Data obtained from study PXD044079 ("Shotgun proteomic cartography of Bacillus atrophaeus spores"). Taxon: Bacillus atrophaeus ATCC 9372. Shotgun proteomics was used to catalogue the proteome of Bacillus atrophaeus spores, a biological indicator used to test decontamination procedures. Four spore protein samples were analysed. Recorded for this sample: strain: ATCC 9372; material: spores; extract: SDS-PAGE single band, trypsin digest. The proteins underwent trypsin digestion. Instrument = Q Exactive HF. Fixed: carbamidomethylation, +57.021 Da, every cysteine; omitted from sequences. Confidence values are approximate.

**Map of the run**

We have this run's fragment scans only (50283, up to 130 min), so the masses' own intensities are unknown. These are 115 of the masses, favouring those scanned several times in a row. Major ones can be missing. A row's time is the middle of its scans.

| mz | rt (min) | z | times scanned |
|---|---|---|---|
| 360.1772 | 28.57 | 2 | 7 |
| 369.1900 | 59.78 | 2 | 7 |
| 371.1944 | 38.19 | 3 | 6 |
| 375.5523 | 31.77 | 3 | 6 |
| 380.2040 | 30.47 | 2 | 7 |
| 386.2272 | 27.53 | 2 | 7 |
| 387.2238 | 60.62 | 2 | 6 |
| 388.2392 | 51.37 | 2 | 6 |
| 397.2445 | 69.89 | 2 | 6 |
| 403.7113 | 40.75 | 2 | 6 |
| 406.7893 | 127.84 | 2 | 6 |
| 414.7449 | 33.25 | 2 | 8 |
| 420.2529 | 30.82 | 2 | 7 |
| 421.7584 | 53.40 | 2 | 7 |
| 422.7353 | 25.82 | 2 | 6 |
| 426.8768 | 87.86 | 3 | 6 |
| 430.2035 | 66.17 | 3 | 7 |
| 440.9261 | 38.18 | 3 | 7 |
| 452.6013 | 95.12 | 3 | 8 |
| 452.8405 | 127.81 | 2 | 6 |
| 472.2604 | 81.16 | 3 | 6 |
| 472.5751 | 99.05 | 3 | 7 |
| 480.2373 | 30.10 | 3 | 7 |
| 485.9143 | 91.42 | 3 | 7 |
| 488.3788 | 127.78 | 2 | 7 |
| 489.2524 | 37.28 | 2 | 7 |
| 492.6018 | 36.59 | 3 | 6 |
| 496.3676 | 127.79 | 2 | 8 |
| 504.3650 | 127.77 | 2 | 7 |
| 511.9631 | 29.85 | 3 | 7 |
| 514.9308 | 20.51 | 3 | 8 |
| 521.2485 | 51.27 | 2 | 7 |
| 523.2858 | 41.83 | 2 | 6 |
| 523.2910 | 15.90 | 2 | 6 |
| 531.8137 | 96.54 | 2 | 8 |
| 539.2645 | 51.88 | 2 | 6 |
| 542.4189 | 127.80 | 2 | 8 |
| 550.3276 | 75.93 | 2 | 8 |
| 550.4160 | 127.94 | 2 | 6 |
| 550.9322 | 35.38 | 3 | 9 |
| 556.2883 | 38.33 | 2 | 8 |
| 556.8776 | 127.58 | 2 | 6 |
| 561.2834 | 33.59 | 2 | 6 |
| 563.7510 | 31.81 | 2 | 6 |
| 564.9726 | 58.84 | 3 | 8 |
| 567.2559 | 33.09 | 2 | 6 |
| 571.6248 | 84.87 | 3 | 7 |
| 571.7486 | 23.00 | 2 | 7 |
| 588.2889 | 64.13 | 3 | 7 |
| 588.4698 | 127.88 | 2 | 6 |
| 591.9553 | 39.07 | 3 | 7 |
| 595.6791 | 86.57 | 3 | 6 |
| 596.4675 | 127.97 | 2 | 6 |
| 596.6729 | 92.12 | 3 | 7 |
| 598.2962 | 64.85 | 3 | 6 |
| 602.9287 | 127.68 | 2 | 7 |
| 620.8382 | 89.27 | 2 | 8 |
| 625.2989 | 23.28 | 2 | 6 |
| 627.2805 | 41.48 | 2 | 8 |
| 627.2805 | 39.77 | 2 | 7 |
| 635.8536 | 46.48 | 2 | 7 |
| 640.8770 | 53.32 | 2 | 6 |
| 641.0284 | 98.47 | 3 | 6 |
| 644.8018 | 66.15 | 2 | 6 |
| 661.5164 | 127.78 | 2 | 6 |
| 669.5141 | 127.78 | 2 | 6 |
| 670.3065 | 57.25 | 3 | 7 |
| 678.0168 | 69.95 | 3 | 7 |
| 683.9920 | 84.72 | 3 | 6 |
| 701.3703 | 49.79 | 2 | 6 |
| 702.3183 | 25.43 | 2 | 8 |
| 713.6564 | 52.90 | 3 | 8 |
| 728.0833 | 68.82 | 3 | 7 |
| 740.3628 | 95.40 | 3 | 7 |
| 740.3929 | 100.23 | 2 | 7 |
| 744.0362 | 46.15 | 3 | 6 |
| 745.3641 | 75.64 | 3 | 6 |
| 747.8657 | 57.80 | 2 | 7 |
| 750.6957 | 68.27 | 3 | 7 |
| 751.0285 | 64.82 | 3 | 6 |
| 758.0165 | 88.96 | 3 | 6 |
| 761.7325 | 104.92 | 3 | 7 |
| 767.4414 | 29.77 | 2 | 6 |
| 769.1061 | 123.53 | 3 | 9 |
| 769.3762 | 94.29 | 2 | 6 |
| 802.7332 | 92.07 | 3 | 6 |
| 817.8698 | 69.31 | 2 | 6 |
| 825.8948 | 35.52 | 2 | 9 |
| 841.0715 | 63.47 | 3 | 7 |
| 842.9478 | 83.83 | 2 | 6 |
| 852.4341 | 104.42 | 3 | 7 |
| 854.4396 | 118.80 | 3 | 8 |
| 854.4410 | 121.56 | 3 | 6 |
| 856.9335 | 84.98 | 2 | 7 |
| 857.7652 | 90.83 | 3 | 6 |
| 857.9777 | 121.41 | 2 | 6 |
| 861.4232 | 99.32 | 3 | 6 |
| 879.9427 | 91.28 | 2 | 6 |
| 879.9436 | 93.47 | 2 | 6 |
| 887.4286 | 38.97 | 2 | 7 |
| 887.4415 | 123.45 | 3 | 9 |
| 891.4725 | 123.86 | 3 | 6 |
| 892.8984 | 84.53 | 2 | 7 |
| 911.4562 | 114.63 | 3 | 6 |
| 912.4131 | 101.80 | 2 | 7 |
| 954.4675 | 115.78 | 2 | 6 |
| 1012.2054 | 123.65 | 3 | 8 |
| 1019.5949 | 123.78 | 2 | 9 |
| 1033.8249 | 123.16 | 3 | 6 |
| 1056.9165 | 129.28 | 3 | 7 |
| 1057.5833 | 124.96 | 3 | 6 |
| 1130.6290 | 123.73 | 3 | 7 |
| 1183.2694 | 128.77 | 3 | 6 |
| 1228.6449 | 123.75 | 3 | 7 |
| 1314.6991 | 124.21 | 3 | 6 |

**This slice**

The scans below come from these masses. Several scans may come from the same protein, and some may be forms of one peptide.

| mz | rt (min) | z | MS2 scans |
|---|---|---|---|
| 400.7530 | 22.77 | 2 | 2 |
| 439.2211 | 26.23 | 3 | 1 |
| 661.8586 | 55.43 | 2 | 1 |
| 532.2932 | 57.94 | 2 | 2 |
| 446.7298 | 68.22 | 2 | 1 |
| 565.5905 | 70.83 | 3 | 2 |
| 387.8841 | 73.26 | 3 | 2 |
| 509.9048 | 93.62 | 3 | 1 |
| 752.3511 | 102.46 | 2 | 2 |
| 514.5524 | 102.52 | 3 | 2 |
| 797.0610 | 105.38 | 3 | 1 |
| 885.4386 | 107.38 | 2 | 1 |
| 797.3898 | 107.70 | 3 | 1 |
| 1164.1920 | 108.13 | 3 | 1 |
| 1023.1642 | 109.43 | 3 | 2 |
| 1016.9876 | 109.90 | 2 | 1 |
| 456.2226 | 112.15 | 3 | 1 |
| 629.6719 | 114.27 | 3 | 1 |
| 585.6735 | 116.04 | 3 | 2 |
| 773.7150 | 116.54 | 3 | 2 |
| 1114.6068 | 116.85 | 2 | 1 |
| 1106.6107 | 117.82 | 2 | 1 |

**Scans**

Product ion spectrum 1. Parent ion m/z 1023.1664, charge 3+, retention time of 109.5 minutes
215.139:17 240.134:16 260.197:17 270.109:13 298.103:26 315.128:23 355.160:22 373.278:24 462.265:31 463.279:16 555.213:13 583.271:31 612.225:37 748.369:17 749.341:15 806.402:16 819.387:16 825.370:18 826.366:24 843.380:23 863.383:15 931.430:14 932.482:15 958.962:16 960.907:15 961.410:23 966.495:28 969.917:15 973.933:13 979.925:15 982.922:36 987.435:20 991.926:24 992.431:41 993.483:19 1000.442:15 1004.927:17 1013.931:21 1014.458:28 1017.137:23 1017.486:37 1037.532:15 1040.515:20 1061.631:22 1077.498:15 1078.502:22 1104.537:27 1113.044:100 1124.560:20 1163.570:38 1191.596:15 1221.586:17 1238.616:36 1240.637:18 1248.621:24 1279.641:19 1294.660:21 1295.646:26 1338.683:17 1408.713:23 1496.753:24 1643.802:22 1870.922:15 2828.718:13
Putative peptide: QGEEQGLTPAADLDFSAVNSEKEYDLLK [fairly high, 90%]
From: Arginine--tRNA ligase (argS, A0ABN3ZG68)
Fragment assignments:
y2	260.197
y3	373.278
y10	1238.616
y12	1408.713
y16	1870.922
y17²⁺	993.483
y20²⁺	1113.044
y21²⁺	1163.570
y23²⁺	1248.621
b3	315.128
b8	843.380
y10-NH3	1221.586
y20-NH3²⁺	1104.537
b3-NH3	298.103
b6-NH3	612.225
b8-H2O	825.370
p-NH3³⁺	1017.486
PAA internal	240.134
PAAD internal	355.160
PAADLD internal	583.271

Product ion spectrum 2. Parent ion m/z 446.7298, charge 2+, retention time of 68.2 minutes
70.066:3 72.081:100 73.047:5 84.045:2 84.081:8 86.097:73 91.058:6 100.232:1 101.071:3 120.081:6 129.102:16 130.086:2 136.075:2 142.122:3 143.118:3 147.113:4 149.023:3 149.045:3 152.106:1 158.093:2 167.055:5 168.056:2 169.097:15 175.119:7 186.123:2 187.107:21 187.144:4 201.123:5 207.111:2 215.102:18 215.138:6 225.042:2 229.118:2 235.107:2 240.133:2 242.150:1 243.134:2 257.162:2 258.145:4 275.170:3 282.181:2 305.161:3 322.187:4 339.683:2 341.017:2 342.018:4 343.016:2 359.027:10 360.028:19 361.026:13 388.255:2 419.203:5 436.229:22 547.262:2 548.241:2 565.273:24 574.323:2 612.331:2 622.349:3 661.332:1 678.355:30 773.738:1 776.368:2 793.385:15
Putative peptide: VDLENFR [high, 99%]
From: Arginine--tRNA ligase (argS, A0ABN3ZG68)
Fragment assignments:
y1	175.119
y2	322.187
y3	436.229
y4	565.273
y5	678.355
y5²⁺	339.683
y6	793.385
b2	215.102
y1-NH3	158.093
y2-NH3	305.161
y3-NH3	419.203
y4-H2O	547.262
y4-NH3	548.241
y5-NH3	661.332
a2	187.107
DL-CO internal	201.123
LE-CO internal	215.138
DL internal	229.118
LE internal	243.134
V immonium	72.081
E-H2O immonium	84.045
L/I immonium	86.097
F immonium	120.081

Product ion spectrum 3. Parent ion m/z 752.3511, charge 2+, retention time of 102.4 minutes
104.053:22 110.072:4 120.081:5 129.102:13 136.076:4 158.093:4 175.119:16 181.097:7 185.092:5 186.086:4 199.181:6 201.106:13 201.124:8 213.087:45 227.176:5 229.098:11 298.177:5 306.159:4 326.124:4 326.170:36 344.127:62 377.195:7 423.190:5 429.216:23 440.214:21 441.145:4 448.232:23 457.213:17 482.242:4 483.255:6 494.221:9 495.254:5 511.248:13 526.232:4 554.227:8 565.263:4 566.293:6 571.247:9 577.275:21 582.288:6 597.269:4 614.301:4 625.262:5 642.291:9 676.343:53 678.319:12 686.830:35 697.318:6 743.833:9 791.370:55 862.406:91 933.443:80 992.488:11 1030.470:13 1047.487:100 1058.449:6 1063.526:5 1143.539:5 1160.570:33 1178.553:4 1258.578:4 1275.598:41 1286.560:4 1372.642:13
Putative peptide: MPDLNAADVEAAMR [high, 99%]
From: Large ribosomal subunit protein uL11 (rplK, A0ABN3ZGS2)
Fragment assignments:
y1	175.119
y2	306.159
y3	377.195
y4	448.232
y5	577.275
y6	676.343
y7	791.370
y8	862.406
y9	933.443
y10	1047.487
y11	1160.570
y12	1275.598
y13	1372.642
y13²⁺	686.830
b2	229.098
b3	344.127
b4	457.213
b5	571.247
b6	642.291
y1-NH3	158.093
y8-NH3²⁺	423.190
y11-NH3	1143.539
y12-NH3	1258.578
y13-NH3²⁺	678.319
b5-NH3	554.227
b6-NH3	625.262
a2	201.106
a4	429.216
p-NH3²⁺	743.833
PD-CO internal	185.092
NA internal	186.086
PD internal	213.087
PDL internal	326.170
PDLN internal	440.214
PDLNA internal	511.248
PDLNAA internal	582.288
M immonium	104.053

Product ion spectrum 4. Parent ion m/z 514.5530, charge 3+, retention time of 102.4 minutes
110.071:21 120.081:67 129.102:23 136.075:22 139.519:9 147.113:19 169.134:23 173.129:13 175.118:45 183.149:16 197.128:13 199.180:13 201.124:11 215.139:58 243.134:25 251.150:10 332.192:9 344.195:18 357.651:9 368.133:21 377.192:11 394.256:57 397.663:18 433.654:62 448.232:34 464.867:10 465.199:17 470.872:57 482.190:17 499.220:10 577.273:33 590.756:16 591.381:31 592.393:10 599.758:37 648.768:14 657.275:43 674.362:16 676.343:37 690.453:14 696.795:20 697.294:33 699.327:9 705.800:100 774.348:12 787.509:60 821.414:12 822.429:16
Compared with scan 3, the neutral mass is about 37.95 Da heavier. The peaks in common include that scan's y1, y3, y4, y5 and y6. Shifted by that mass, divided by the ion's charge: that scan's y13²⁺ to 705.800.
Putative peptide: MPDLNAADVEAAMR, carrying a calcium ion in place of two protons (+37.947 Da) at an undetermined site [fairly high, 90%]
From: Large ribosomal subunit protein uL11 (rplK, A0ABN3ZGS2)
Fragment assignments:
y1	175.118
y3	377.192
y4	448.232
y5	577.273
y6	676.343
y11²⁺	599.758
y12²⁺	657.275
y13²⁺	705.800
y13³⁺	470.872
y11-H2O²⁺	590.756
y13-H2O²⁺	696.795
y13-NH3²⁺	697.294

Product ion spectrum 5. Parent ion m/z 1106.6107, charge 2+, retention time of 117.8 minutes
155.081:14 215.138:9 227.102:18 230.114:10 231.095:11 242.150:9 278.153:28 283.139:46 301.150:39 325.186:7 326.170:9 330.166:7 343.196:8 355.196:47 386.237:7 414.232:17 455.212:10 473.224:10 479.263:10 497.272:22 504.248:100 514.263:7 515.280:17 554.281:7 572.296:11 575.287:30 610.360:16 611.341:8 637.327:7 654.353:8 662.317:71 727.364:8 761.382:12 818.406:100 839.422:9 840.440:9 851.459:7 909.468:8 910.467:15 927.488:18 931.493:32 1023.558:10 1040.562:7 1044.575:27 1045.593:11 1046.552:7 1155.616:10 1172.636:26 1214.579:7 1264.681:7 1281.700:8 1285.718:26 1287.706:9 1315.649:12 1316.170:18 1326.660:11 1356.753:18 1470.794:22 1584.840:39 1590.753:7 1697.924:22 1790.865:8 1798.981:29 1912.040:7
Putative peptide: ATQITLNNALQLIGVSAPEKM [fairly high, 90%]
From: Arginine--tRNA ligase (argS, A0ABN3ZG68)
Fragment assignments:
y2	278.153
y4	504.248
y5	575.287
y6	662.317
y7	761.382
y8	818.406
y9	931.493
y10	1044.575
y11	1172.636
y12	1285.718
y13	1356.753
y14	1470.794
y15	1584.840
y16	1697.924
y17	1798.981
y18	1912.040
b3	301.150
b4	414.232
b5	515.280
b9	927.488
b10	1040.562
b12	1281.700
y11-NH3	1155.616
b2-H2O	155.081
b3-H2O	283.139
b5-H2O	497.272
b6-H2O	610.360
b6-NH3	611.341
b8-NH3	839.422
b9-H2O	909.468
b9-NH3	910.467
b12-NH3	1264.681
a4	386.237
IT internal	215.138
PE internal	227.102
TQ internal	230.114
QI internal	242.150
TQI-H2O internal	325.186
TQI internal	343.196
PEK internal	355.196

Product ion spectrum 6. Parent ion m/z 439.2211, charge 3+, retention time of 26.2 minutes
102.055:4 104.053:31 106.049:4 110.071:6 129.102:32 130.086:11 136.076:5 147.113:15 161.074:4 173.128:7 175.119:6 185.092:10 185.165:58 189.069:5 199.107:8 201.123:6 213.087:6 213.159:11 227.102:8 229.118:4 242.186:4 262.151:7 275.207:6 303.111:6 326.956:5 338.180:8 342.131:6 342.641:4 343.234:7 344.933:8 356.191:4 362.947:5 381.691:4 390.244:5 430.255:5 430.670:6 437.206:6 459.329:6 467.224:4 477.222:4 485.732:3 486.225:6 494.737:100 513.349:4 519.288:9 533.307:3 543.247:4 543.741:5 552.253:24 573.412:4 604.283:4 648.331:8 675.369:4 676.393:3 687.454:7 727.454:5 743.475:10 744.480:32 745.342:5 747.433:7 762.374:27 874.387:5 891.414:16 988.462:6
Putative peptide: VIDPENEEKSR [high, 99%]
From: Arginine--tRNA ligase (argS, A0ABN3ZG68)
Fragment assignments:
y1	175.119
y2	262.151
y3	390.244
y4	519.288
y5	648.331
y6	762.374
y6²⁺	381.691
y7	891.414
y8	988.462
y8²⁺	494.737
y9²⁺	552.253
b2	213.159
y6-NH3	745.342
y7-NH3	874.387
y7-H2O²⁺	437.206
y8-H2O²⁺	485.732
y8-NH3²⁺	486.225
y9-H2O²⁺	543.247
y9-NH3²⁺	543.741
a2	185.165
DP-CO internal	185.092
PE-CO internal	199.107
ID-CO internal	201.123
DP internal	213.087
PE internal	227.102
ID internal	229.118
DPE internal	342.131
E immonium	102.055

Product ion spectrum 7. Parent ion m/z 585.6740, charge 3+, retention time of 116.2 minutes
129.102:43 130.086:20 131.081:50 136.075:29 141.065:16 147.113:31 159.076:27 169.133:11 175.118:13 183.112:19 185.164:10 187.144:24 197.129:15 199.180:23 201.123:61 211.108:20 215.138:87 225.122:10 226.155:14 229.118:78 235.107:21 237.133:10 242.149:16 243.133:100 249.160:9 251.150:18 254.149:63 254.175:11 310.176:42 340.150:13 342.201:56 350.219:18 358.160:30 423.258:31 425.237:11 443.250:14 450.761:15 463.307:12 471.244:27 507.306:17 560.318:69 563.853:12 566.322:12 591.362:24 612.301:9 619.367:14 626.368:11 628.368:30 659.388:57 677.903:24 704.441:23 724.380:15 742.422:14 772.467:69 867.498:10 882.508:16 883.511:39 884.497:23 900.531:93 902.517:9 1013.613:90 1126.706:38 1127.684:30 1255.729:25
Putative peptide: GTLEVEIIQLVHLYK [high, 99%]
From: Arginine--tRNA ligase (argS, A0ABN3ZG68)
Fragment assignments:
y1	147.113
y2	310.176
y3	423.258
y4	560.318
y5	659.388
y6	772.467
y7	900.531
y7²⁺	450.761
y8	1013.613
y8²⁺	507.306
y9	1126.706
y9²⁺	563.853
y10	1255.729
y10²⁺	628.368
y11²⁺	677.903
y12²⁺	742.422
b2	159.076
y1-H2O	129.102
y1-NH3	130.086
y7-NH3	883.511
y10-H2O²⁺	619.367
b2-H2O	141.065
b3-H2O	254.149
b7-H2O	724.380
a2	131.081
TL-CO internal	187.144
TL-H2O internal	197.129
EV-CO internal	201.123
EV-H2O internal	211.108
TL internal	215.138
LE-H2O internal	225.122
EV internal	229.118
VH internal	237.133
IQ internal	242.149
LE internal	243.133
HL internal	251.150
EVE-H2O internal	340.150
LEV internal	342.201
LVH internal	350.219
EVE internal	358.160
TLEV internal	443.250
LEVE internal	471.244
Y immonium	136.075

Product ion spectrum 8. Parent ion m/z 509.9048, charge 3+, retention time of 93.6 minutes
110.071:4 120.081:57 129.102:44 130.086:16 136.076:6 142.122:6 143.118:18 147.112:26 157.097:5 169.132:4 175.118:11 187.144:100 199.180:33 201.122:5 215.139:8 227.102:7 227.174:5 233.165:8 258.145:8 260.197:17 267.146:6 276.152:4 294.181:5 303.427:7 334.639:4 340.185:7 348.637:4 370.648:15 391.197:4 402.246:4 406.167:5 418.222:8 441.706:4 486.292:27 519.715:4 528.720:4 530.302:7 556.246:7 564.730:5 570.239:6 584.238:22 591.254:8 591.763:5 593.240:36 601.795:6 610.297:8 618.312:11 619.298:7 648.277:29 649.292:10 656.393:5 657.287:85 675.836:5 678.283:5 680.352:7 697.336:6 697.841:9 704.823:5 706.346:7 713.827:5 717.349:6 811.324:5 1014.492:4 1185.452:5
Putative peptide: TIGGFPEAVAEAAEK plus a calcium ion in place of two protons (+37.947 Da), site not determined [fairly high, 90%]
From: Arginine--tRNA ligase (argS, A0ABN3ZG68)
Fragment assignments:
y1	147.112
y2	276.152
y4	418.222
y6	618.312
y13²⁺	657.287
y14²⁺	713.827
b2	215.139
b8	811.324
y1-H2O	129.102
y1-NH3	130.086
y2-H2O	258.145
y11-H2O²⁺	591.254
y11-NH3²⁺	591.763
y13-H2O²⁺	648.277
y14-H2O²⁺	704.823
a2	187.144
F immonium	120.081

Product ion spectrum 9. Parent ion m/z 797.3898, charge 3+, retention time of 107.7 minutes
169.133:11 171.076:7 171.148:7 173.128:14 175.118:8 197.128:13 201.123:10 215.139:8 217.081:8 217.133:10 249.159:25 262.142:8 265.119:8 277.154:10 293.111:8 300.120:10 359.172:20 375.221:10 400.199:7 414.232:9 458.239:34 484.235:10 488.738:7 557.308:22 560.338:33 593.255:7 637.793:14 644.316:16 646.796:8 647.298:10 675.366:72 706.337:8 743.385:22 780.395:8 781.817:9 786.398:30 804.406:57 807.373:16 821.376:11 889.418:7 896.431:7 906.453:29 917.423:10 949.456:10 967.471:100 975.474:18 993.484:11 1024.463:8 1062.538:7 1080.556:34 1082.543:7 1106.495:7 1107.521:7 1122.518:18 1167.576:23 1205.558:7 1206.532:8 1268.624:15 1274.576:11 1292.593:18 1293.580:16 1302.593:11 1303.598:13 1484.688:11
Putative peptide: VPFNVWYSETSLYEN(deam)GKIDK [low, 55%] / another sequence or form [low, 45%]
From: Arginine--tRNA ligase (argS, A0ABN3ZG68), if the peptide is right
Fragment assignments:
y2	262.142
y3	375.221
y5	560.338
y6	675.366
y7	804.406
y8	967.471
y8²⁺	484.235
y9	1080.556
y10	1167.576
y11	1268.624
y13	1484.688
y15²⁺	917.423
b2	197.128
b4	458.239
b5	557.308
b6	743.385
b7	906.453
b8	993.484
b9	1122.518
y7-H2O	786.398
y8-H2O	949.456
y9-H2O	1062.538
b7-NH3	889.418
b8-H2O	975.474
b10-H2O	1205.558
b10-NH3	1206.532
b11-H2O	1292.593
b11-NH3	1293.580
a2	169.133
SL-CO internal	173.128
SL internal	201.123
SE internal	217.081
LY-CO internal	249.159
YE-CO internal	265.119
LY internal	277.154
YE internal	293.111
PFN internal	359.172
NVW internal	400.199
N(deam)GKI internal	414.232
PFNVW internal	644.316

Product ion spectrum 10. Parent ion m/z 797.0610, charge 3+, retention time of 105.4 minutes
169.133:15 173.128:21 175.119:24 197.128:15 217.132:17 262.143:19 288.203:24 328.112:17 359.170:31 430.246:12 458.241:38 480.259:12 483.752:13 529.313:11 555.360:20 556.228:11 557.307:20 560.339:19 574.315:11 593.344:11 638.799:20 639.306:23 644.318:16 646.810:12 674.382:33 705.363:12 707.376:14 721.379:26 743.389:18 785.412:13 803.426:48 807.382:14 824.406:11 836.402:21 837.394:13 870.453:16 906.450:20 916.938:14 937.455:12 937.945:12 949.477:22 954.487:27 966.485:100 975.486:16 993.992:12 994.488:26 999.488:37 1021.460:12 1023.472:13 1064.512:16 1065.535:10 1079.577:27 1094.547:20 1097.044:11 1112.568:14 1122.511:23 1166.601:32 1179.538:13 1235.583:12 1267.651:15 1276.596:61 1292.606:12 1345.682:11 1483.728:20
Putative peptide: VPFNVWYSETSLYENGKIDK [high, 99%]
From: Arginine--tRNA ligase (argS, A0ABN3ZG68)
Fragment assignments:
y2	262.143
y5	560.339
y6	674.382
y7	803.426
y8	966.485
y8²⁺	483.752
y9	1079.577
y10	1166.601
y11	1267.651
y13	1483.728
y15²⁺	916.938
b2	197.128
b4	458.241
b5	557.307
b6	743.389
b7	906.450
b9	1122.511
b18²⁺	1064.512
y7-H2O	785.412
b11-H2O	1292.606
a2	169.133
a4	430.246
a5	529.313
PFN internal	359.170
PFNVW internal	644.318
PFNVWY internal	807.382
Another precursor seems to contribute: GVSHVINYELPDDLDFYVHR/3 at m/z 796.73, with y1 175.119, b5 480.259, b6 593.344, y5 721.379, y6 836.402, b9 999.488, b10 1112.568, y9 1179.538, y10 1276.596

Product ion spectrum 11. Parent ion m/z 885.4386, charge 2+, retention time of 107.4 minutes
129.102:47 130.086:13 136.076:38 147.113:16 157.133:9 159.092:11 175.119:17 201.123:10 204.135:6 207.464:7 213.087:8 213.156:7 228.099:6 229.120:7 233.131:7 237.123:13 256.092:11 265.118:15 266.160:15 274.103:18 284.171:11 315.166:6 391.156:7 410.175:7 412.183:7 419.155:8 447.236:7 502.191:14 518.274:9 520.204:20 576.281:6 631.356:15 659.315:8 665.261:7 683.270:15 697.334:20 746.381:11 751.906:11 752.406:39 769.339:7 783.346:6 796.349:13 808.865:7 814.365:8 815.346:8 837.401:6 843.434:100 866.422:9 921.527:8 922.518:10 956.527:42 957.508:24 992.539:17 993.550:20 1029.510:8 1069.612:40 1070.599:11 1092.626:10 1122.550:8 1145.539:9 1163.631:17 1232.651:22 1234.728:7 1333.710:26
Putative peptide: DGTYTYLLPDIAYHK [high, 99%]
From: Arginine--tRNA ligase (argS, A0ABN3ZG68)
Fragment assignments:
y1	147.113
y2	284.171
y3	447.236
y4	518.274
y5	631.356
y6	746.381
y7	843.434
y8	956.527
y9	1069.612
y10	1232.651
y11	1333.710
b3	274.103
b7	814.365
y1-H2O	129.102
y1-NH3	130.086
y2-H2O	266.160
b3-H2O	256.092
b4-H2O	419.155
b5-H2O	520.204
b6-H2O	683.270
b7-H2O	796.349
DI-CO internal	201.123
PD internal	213.087
DI internal	229.120
TY-CO internal	237.123
TY internal	265.118
PDIAYH internal	697.334
Y immonium	136.076

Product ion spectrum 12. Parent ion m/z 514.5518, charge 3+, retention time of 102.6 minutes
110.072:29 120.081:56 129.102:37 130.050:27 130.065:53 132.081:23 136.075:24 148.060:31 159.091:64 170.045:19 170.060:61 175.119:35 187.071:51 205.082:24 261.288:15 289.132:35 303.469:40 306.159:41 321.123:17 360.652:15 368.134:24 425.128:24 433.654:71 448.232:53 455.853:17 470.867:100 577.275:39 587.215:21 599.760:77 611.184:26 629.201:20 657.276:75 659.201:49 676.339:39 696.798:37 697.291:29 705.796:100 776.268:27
Same precursor as scan 4 and at about the same time. Recurring here: scan 4's y1, y4, y5, y6, y11²⁺, y12²⁺, y13²⁺ and y13³⁺.
Putative peptide: MPDLNAADVEAAMR with a calcium ion in place of two protons (+37.947 Da) (unlocalised) [fairly high, 90%]
From: Large ribosomal subunit protein uL11 (rplK, A0ABN3ZGS2)
Fragment assignments:
y1	175.119
y2	306.159
y4	448.232
y5	577.275
y6	676.339
y11²⁺	599.760
y12²⁺	657.276
y13²⁺	705.796
y13³⁺	470.867
y2-NH3	289.132
y13-H2O²⁺	696.798
y13-NH3²⁺	697.291

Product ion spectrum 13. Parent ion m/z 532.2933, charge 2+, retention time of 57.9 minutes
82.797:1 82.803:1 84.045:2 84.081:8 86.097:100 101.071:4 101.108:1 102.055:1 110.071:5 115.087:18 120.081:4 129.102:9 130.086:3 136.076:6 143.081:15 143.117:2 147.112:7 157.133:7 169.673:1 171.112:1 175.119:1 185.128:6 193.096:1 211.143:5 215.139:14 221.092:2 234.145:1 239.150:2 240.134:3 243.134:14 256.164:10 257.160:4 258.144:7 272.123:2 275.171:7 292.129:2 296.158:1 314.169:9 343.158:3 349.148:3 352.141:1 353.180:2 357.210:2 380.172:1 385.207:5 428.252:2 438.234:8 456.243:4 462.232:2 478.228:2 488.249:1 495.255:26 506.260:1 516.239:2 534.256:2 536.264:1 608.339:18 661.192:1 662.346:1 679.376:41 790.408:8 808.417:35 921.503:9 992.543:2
Putative peptide: AAIEALGYQK [high, 99%]
From: Arginine--tRNA ligase (argS, A0ABN3ZG68)
Fragment assignments:
y1	147.112
y2	275.171
y3	438.234
y4	495.255
y5	608.339
y6	679.376
y7	808.417
y8	921.503
y9	992.543
b2	143.081
b3	256.164
b4	385.207
b5	456.243
y1-H2O	129.102
y1-NH3	130.086
y2-H2O	257.160
y2-NH3	258.144
y4-NH3	478.228
y5-NH3²⁺	296.158
y6-NH3	662.346
y7-H2O	790.408
a2	115.087
a4	357.210
a5	428.252
LG-CO internal	143.117
AI-CO internal	157.133
LG internal	171.112
AI internal	185.128
GY-CO internal	193.096
IE-CO internal	215.139
GY internal	221.092
IE internal	243.134
YQ internal	292.129
AIE internal	314.169
GYQ internal	349.148
LGYQ internal	462.232
E-H2O immonium	84.045
K-NH3 immonium	84.081
L/I immonium	86.097
Q immonium	101.071
K immonium	101.108
E immonium	102.055
Y immonium	136.076

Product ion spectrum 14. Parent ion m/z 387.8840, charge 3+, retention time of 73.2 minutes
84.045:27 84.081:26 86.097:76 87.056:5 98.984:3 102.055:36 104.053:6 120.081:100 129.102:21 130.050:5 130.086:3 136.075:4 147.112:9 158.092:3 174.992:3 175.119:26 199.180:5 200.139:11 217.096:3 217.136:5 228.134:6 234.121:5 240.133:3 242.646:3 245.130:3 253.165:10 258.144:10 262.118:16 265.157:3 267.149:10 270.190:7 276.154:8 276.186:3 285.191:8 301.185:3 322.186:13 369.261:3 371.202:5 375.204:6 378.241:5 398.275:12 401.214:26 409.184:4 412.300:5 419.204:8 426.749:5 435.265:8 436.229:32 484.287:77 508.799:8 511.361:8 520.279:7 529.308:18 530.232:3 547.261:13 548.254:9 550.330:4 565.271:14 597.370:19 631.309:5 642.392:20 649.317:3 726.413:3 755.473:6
Against scan 2, the neutral mass is about 269.19 Da heavier. Shared peaks include scan 2's y1, y2, y3 and y4. Shifted by that mass: scan 2's b2 to 484.287 (b4 here).
Putative peptide: LRVDLENFR [high, 99%]
From: Arginine--tRNA ligase (argS, A0ABN3ZG68)
Fragment assignments:
y1	175.119
y2	322.186
y3	436.229
y4	565.271
b2	270.190
b3	369.261
b4	484.287
b4²⁺	242.646
b5	597.370
b6	726.413
y1-NH3	158.092
y3-NH3	419.204
y4-H2O	547.261
b2-NH3	253.165
NF-CO internal	234.121
NF internal	262.118
RVD internal	371.202
E-H2O immonium	84.045
L/I immonium	86.097
N immonium	87.056
E immonium	102.055
F immonium	120.081
Another precursor seems to contribute: KLVGLEMIEK/3 at m/z 387.23, with y1 147.112, y2 276.154, b4 398.275, b5 511.361, y4 520.279, y5 649.317

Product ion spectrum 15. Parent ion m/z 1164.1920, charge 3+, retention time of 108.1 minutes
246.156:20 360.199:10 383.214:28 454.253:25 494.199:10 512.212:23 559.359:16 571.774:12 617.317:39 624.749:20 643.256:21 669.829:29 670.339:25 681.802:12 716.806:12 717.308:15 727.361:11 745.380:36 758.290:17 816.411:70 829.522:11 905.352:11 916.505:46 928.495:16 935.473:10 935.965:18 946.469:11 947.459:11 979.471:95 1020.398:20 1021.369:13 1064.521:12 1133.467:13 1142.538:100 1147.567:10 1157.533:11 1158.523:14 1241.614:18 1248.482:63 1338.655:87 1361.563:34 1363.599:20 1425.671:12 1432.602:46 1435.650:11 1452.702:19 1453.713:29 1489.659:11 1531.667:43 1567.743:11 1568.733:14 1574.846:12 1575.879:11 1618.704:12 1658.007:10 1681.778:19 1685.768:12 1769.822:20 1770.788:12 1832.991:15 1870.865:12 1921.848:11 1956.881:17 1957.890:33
Putative peptide: SADTHMDFDLDLAVSTSNDNPVYYAQYAHAR at M+3 [high, 99%]
From: Arginine--tRNA ligase (argS, A0ABN3ZG68)
Fragment assignments:
y2	246.156
y3	383.214
y4	454.253
y5	617.317
y6	745.380
y7	816.411
y8	979.471
y9	1142.538
y9²⁺	571.774
y10	1241.614
y11	1338.655
y11²⁺	669.829
y12	1452.702
y13	1567.743
y14	1681.778
y17	1956.881
b5	512.212
b6	643.256
b7	758.290
b8	905.352
b10	1133.467
b11	1248.482
b11²⁺	624.749
b12	1361.563
b13	1432.602
b13²⁺	716.806
b14	1531.667
b15	1618.704
y12-NH3	1435.650
b5-H2O	494.199
b25-NH3²⁺	1363.599
p-NH3³⁺	1157.533
b13²⁺ isotope	717.308
y12 isotope	1453.713
y13 isotope	1568.733
y17 isotope	1957.890

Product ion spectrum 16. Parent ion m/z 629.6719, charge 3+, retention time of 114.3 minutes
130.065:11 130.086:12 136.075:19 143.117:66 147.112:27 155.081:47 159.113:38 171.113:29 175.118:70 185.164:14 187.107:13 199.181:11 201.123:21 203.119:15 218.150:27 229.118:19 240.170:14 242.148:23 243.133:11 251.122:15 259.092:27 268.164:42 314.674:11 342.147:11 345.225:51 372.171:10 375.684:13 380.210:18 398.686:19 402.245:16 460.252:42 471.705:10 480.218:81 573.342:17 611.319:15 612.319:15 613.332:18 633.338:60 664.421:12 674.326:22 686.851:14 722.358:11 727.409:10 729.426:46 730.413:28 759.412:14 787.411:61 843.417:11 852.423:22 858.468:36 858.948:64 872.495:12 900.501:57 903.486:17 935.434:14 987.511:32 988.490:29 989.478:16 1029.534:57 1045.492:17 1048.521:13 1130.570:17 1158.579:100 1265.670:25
Putative peptide: AVTMRDLIEEVGLDAVR [high, 99%]
From: Arginine--tRNA ligase (argS, A0ABN3ZG68)
Fragment assignments:
y1	175.118
y3	345.225
y4	460.252
y5	573.342
y7	729.426
y8	858.468
y9	987.511
y15²⁺	858.948
b2	171.113
b6	674.326
b7	787.411
b8	900.501
b9	1029.534
b10	1158.579
y6-NH3	613.332
a2	143.117
VT internal	201.123
DL internal	229.118
IE internal	243.133
EE internal	259.092

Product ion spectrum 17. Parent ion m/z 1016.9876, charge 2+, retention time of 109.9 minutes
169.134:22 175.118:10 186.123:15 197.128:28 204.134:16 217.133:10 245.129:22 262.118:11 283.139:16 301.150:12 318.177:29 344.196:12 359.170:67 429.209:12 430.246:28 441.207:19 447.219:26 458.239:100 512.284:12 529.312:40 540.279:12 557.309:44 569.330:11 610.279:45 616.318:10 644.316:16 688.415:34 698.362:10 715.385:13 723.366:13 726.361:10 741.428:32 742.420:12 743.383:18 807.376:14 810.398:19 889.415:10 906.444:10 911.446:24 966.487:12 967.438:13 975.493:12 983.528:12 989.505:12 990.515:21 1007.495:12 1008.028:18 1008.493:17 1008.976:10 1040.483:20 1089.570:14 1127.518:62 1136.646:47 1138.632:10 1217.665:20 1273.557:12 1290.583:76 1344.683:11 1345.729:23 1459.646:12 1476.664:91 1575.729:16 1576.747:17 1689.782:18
Compared with scan 10, the neutral mass is about 356.20 Da lighter. The peaks in common include scan 10's b2, b4, b5, b6 and b7. Moved by the same mass: that scan's y5 to 204.134 (y2 here), y6 to 318.177 (y3 here), y7 to 447.219 (y4 here), y8 to 610.279 (y5 here), y9 to 723.366 (y6 here).
Putative peptide: VPFNVWYSETSLYENGK [high, 99%]
From: Arginine--tRNA ligase (argS, A0ABN3ZG68)
Fragment assignments:
y2	204.134
y3	318.177
y4	447.219
y5	610.279
y6	723.366
y7	810.398
y8	911.446
y9	1040.483
y10	1127.518
y11	1290.583
y12	1476.664
y13	1575.729
y14	1689.782
b2	197.128
b3	344.196
b4	458.239
b5	557.309
b6	743.383
b7	906.444
y2-H2O	186.123
y3-NH3	301.150
y4-H2O	429.209
y11-NH3	1273.557
y12-NH3	1459.646
b5-NH3	540.279
b6-NH3	726.361
b7-NH3	889.415
a2	169.134
a4	430.246
a5	529.312
PF-CO internal	217.133
PF internal	245.129
FN internal	262.118
PFN internal	359.170
PFNVW internal	644.316
PFNVWY internal	807.376

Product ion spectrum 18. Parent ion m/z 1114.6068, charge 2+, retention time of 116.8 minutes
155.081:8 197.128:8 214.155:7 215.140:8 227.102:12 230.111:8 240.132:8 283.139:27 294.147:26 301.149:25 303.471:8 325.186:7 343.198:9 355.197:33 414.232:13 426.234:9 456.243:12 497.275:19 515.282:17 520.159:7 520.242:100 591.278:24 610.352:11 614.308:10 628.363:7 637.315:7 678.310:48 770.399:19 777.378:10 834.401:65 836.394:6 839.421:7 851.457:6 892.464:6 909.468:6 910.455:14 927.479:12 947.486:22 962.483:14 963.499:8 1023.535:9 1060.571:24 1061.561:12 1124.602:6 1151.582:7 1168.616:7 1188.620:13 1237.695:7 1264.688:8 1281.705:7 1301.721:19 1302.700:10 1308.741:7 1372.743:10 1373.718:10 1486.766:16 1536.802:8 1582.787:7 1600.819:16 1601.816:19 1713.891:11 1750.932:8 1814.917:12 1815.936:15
Against scan 5, this peptide measures about 15.99 Da heavier. Shared peaks include that scan's b3, b4, b5, b9 and b12. Shifted by that mass: scan 5's y2 to 294.147, y4 to 520.242, y5 to 591.278, y6 to 678.310, y7 to 777.378.
Putative peptide: ATQITLNNALQLIGVSAPEKM(ox) [high, 99%]
From: Arginine--tRNA ligase (argS, A0ABN3ZG68)
Fragment assignments:
y2	294.147
y4	520.242
y5	591.278
y6	678.310
y7	777.378
y8	834.401
y9	947.486
y10	1060.571
y11	1188.620
y12	1301.721
y13	1372.743
y14	1486.766
y15	1600.819
y16	1713.891
b3	301.149
b4	414.232
b5	515.282
b6	628.363
b9	927.479
b11	1168.616
b12	1281.705
y4-CH4SO	456.243
y6-CH4SO	614.308
y8-CH4SO	770.399
y13-CH4SO	1308.741
b2-H2O	155.081
b3-H2O	283.139
b5-H2O	497.275
b6-H2O	610.352
b8-NH3	839.421
b9-H2O	909.468
b9-NH3	910.455
b10-NH3	1023.535
b12-NH3	1264.688
IT-H2O internal	197.128
IT internal	215.140
PE internal	227.102
TQ internal	230.111
TQI-H2O internal	325.186
TQI internal	343.198
PEK internal	355.197
APEK internal	426.234
y15 isotope	1601.816

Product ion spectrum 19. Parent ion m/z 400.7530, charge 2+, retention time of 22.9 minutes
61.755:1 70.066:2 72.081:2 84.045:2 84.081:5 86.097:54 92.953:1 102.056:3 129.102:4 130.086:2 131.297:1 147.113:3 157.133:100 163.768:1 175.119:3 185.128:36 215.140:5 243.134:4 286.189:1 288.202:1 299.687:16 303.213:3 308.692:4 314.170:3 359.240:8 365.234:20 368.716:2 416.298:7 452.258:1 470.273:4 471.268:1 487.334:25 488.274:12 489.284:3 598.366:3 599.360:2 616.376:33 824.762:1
Putative peptide: ALEALRK [high, 99%]
From: Arginine--tRNA ligase (argS, A0ABN3ZG68)
Fragment assignments:
y1	147.113
y2	303.213
y3	416.298
y4	487.334
y5	616.376
y5²⁺	308.692
y6²⁺	365.234
b2	185.128
b3	314.170
y1-H2O	129.102
y1-NH3	130.086
y2-NH3	286.189
y5-H2O	598.366
y5-H2O²⁺	299.687
a2	157.133
LE-CO internal	215.140
LE internal	243.134
EALR internal	470.273
E-H2O immonium	84.045
K-NH3 immonium	84.081
L/I immonium	86.097
E immonium	102.056

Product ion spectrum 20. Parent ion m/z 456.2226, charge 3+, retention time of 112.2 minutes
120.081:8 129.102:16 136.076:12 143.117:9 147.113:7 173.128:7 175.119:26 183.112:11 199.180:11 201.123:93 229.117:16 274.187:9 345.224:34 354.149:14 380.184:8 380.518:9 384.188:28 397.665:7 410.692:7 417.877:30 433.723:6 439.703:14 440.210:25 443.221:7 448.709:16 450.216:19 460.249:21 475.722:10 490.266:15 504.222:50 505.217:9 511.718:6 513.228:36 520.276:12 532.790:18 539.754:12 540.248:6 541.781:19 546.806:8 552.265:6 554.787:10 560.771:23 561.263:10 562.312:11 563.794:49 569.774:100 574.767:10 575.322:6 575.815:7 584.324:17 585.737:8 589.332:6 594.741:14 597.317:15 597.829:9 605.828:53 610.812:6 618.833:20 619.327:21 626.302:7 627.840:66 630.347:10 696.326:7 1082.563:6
Relative to scan 16, this peptide measures about 520.35 Da lighter. Recurring here: that scan's y1, y3 and y4.
Putative peptide: DLIEEVGLDAVR plus a calcium ion in place of two protons (+37.947 Da), site not determined [fairly high, 90%]
From: Arginine--tRNA ligase (argS, A0ABN3ZG68)
Fragment assignments:
y1	175.119
y2	274.187
y3	345.224
y4	460.249
y6	630.347
y8²⁺	448.709
y9²⁺	513.228
y10²⁺	569.774
y10³⁺	380.184
y11³⁺	417.877
b2	229.117
y4-NH3	443.221
y8-H2O²⁺	439.703
y9-H2O²⁺	504.222
y10-H2O²⁺	560.771
y10-NH3²⁺	561.263
a2	201.123
p-H2O³⁺	450.216
y10³⁺ isotope	380.518

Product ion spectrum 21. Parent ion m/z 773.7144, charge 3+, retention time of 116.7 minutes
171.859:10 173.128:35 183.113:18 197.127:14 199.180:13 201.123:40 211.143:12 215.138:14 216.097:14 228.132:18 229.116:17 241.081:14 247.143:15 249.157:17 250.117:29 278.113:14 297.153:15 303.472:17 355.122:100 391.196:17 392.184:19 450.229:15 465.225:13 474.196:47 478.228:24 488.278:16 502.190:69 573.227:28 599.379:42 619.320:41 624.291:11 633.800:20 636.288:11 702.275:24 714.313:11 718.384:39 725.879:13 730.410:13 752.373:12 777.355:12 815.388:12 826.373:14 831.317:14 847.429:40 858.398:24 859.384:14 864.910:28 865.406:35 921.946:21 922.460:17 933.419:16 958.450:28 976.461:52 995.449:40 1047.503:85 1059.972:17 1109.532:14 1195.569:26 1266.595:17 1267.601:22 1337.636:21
Putative peptide: VTNYIYDLAASLHSFYNAEK [high, 99%]
From: Arginine--tRNA ligase (argS, A0ABN3ZG68)
Fragment assignments:
y5	624.291
y7	858.398
y8	995.449
y10	1195.569
y11	1266.595
y11²⁺	633.800
y12	1337.636
y13²⁺	725.879
y15²⁺	864.910
b2	201.123
b4	478.228
b2-H2O	183.113
b3-H2O	297.153
a2	173.128
a4	450.229
NYI internal	391.196
y15²⁺ isotope	865.406
y11 isotope	1267.601

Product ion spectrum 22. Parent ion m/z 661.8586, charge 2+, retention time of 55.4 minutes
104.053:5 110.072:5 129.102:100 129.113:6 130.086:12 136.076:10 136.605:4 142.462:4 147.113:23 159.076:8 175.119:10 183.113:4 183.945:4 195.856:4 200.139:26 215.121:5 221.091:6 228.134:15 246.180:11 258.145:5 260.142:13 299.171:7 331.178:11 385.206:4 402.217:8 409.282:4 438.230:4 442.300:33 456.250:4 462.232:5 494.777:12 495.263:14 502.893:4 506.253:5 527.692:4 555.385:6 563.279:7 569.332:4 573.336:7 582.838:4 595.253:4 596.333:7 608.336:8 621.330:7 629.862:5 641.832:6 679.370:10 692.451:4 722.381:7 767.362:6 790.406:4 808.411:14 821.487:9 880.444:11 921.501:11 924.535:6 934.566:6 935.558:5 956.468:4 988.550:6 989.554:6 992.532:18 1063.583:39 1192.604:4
Against scan 13, the neutral mass is about 259.13 Da heavier. Recurring here: that scan's y1, y3, y4, y5, y6, y7, y8 and y9. Shifted by that mass: scan 13's b2 to 402.217 (b4 here).
Putative peptide: MKAAIEALGYQK [high, 99%]
From: Arginine--tRNA ligase (argS, A0ABN3ZG68)
Fragment assignments:
y1	147.113
y3	438.230
y4	495.263
y5	608.336
y6	679.370
y7	808.411
y8	921.501
y9	992.532
y10	1063.583
y11²⁺	596.333
b2	260.142
b3	331.178
b4	402.217
y1-H2O	129.102
y1-NH3	130.086
y2-NH3	258.145
y7-H2O	790.406
AAIE internal	385.206
LGYQ internal	462.232
M immonium	104.053
Y immonium	136.076
Another precursor seems to contribute: ASTGAIEHIPVVK/2 at m/z 661.38, with b2 159.076, y2 246.180, y4 442.300, y5 555.385, b8 767.362, y7 821.487, b9 880.444, y8 934.566

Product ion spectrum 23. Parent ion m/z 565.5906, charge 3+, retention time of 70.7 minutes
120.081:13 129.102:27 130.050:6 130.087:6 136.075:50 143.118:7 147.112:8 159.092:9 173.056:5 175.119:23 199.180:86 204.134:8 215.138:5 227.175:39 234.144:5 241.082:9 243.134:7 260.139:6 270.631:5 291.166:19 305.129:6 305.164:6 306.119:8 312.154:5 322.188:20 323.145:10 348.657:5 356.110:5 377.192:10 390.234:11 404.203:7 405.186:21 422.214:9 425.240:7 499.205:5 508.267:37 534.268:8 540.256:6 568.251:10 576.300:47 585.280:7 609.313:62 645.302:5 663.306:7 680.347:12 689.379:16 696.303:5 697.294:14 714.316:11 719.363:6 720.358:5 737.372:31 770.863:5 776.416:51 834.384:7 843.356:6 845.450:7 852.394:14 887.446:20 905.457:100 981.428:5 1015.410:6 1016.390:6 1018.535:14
Putative peptide: QGHVYEEDGATWFR [high, 99%]
From: Arginine--tRNA ligase (argS, A0ABN3ZG68)
Fragment assignments:
y1	175.119
y2	322.188
y3	508.267
y4	609.313
y4²⁺	305.164
y5	680.347
y6	737.372
y7	852.394
y8	981.428
b3	323.145
b4	422.214
b5	585.280
b6	714.316
b7	843.356
b9	1015.410
y6-H2O	719.363
y6-NH3	720.358
y7-H2O	834.384
b3-NH3	306.119
b4-H2O	404.203
b4-NH3	405.186
b5-NH3	568.251
b6-H2O	696.303
b6-NH3	697.294
b6-H2O²⁺	348.657
b9-H2O²⁺	499.205
DG internal	173.056
F immonium	120.081
Y immonium	136.075
W immonium	159.092
Another precursor seems to contribute: LLESIGEVSGK/2 at m/z 566.32, with y1 147.112, y2 204.134, b2 227.175, y3 291.166, y4 390.234, y6 576.300, y7 689.379, y8 776.416, y9 905.457, y10 1018.535

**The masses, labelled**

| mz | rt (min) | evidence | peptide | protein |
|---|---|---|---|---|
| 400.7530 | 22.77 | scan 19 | ALEALRK | argS |
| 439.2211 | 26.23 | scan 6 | VIDPENEEKSR | argS |
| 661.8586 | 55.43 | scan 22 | MKAAIEALGYQK | argS |
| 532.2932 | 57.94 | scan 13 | AAIEALGYQK | argS |
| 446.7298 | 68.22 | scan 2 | VDLENFR | argS |
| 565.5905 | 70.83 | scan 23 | QGHVYEEDGATWFR | argS |
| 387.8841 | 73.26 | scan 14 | LRVDLENFR | argS |
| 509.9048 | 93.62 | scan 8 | TIGGFPEAVAEAAEK and a calcium ion in place of two protons (+37.947 Da), position not fixed by the fragments | argS |
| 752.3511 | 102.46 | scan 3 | MPDLNAADVEAAMR | rplK |
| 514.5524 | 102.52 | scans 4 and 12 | MPDLNAADVEAAMR + a calcium ion in place of two protons (+37.947 Da) (site open) | rplK |
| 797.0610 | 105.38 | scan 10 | VPFNVWYSETSLYENGKIDK | argS |
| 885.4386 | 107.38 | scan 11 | DGTYTYLLPDIAYHK | argS |
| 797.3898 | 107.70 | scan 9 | VPFNVWYSETSLYEN(deam)GKIDK (uncertain) | argS, if the peptide is right |
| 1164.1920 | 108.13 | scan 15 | SADTHMDFDLDLAVSTSNDNPVYYAQYAHAR at M+3 | argS |
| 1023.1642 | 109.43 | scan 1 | QGEEQGLTPAADLDFSAVNSEKEYDLLK | argS |
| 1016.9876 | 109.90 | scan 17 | VPFNVWYSETSLYENGK | argS |
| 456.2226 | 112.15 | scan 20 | DLIEEVGLDAVR plus a calcium ion in place of two protons (+37.947 Da), site not determined | argS |
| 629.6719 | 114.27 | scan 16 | AVTMRDLIEEVGLDAVR | argS |
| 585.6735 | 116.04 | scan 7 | GTLEVEIIQLVHLYK | argS |
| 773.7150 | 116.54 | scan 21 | VTNYIYDLAASLHSFYNAEK | argS |
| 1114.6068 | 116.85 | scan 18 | ATQITLNNALQLIGVSAPEKM(ox) | argS |
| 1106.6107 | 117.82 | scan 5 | ATQITLNNALQLIGVSAPEKM | argS |

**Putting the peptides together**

- Scans 1, 2, 5, 6, 7, 8, 10, 11, 13, 14, 15, 16, 17, 18, 19, 20, 21, 22 and 23: 18 peptides of Arginine--tRNA ligase (argS, A0ABN3ZG68). These scans cover residues 246-295, 311-325, 350-376, 390-406, 413-443, 450-492, 498-528 and 536-556 of its 556 residues. Scan 9 may belong here too.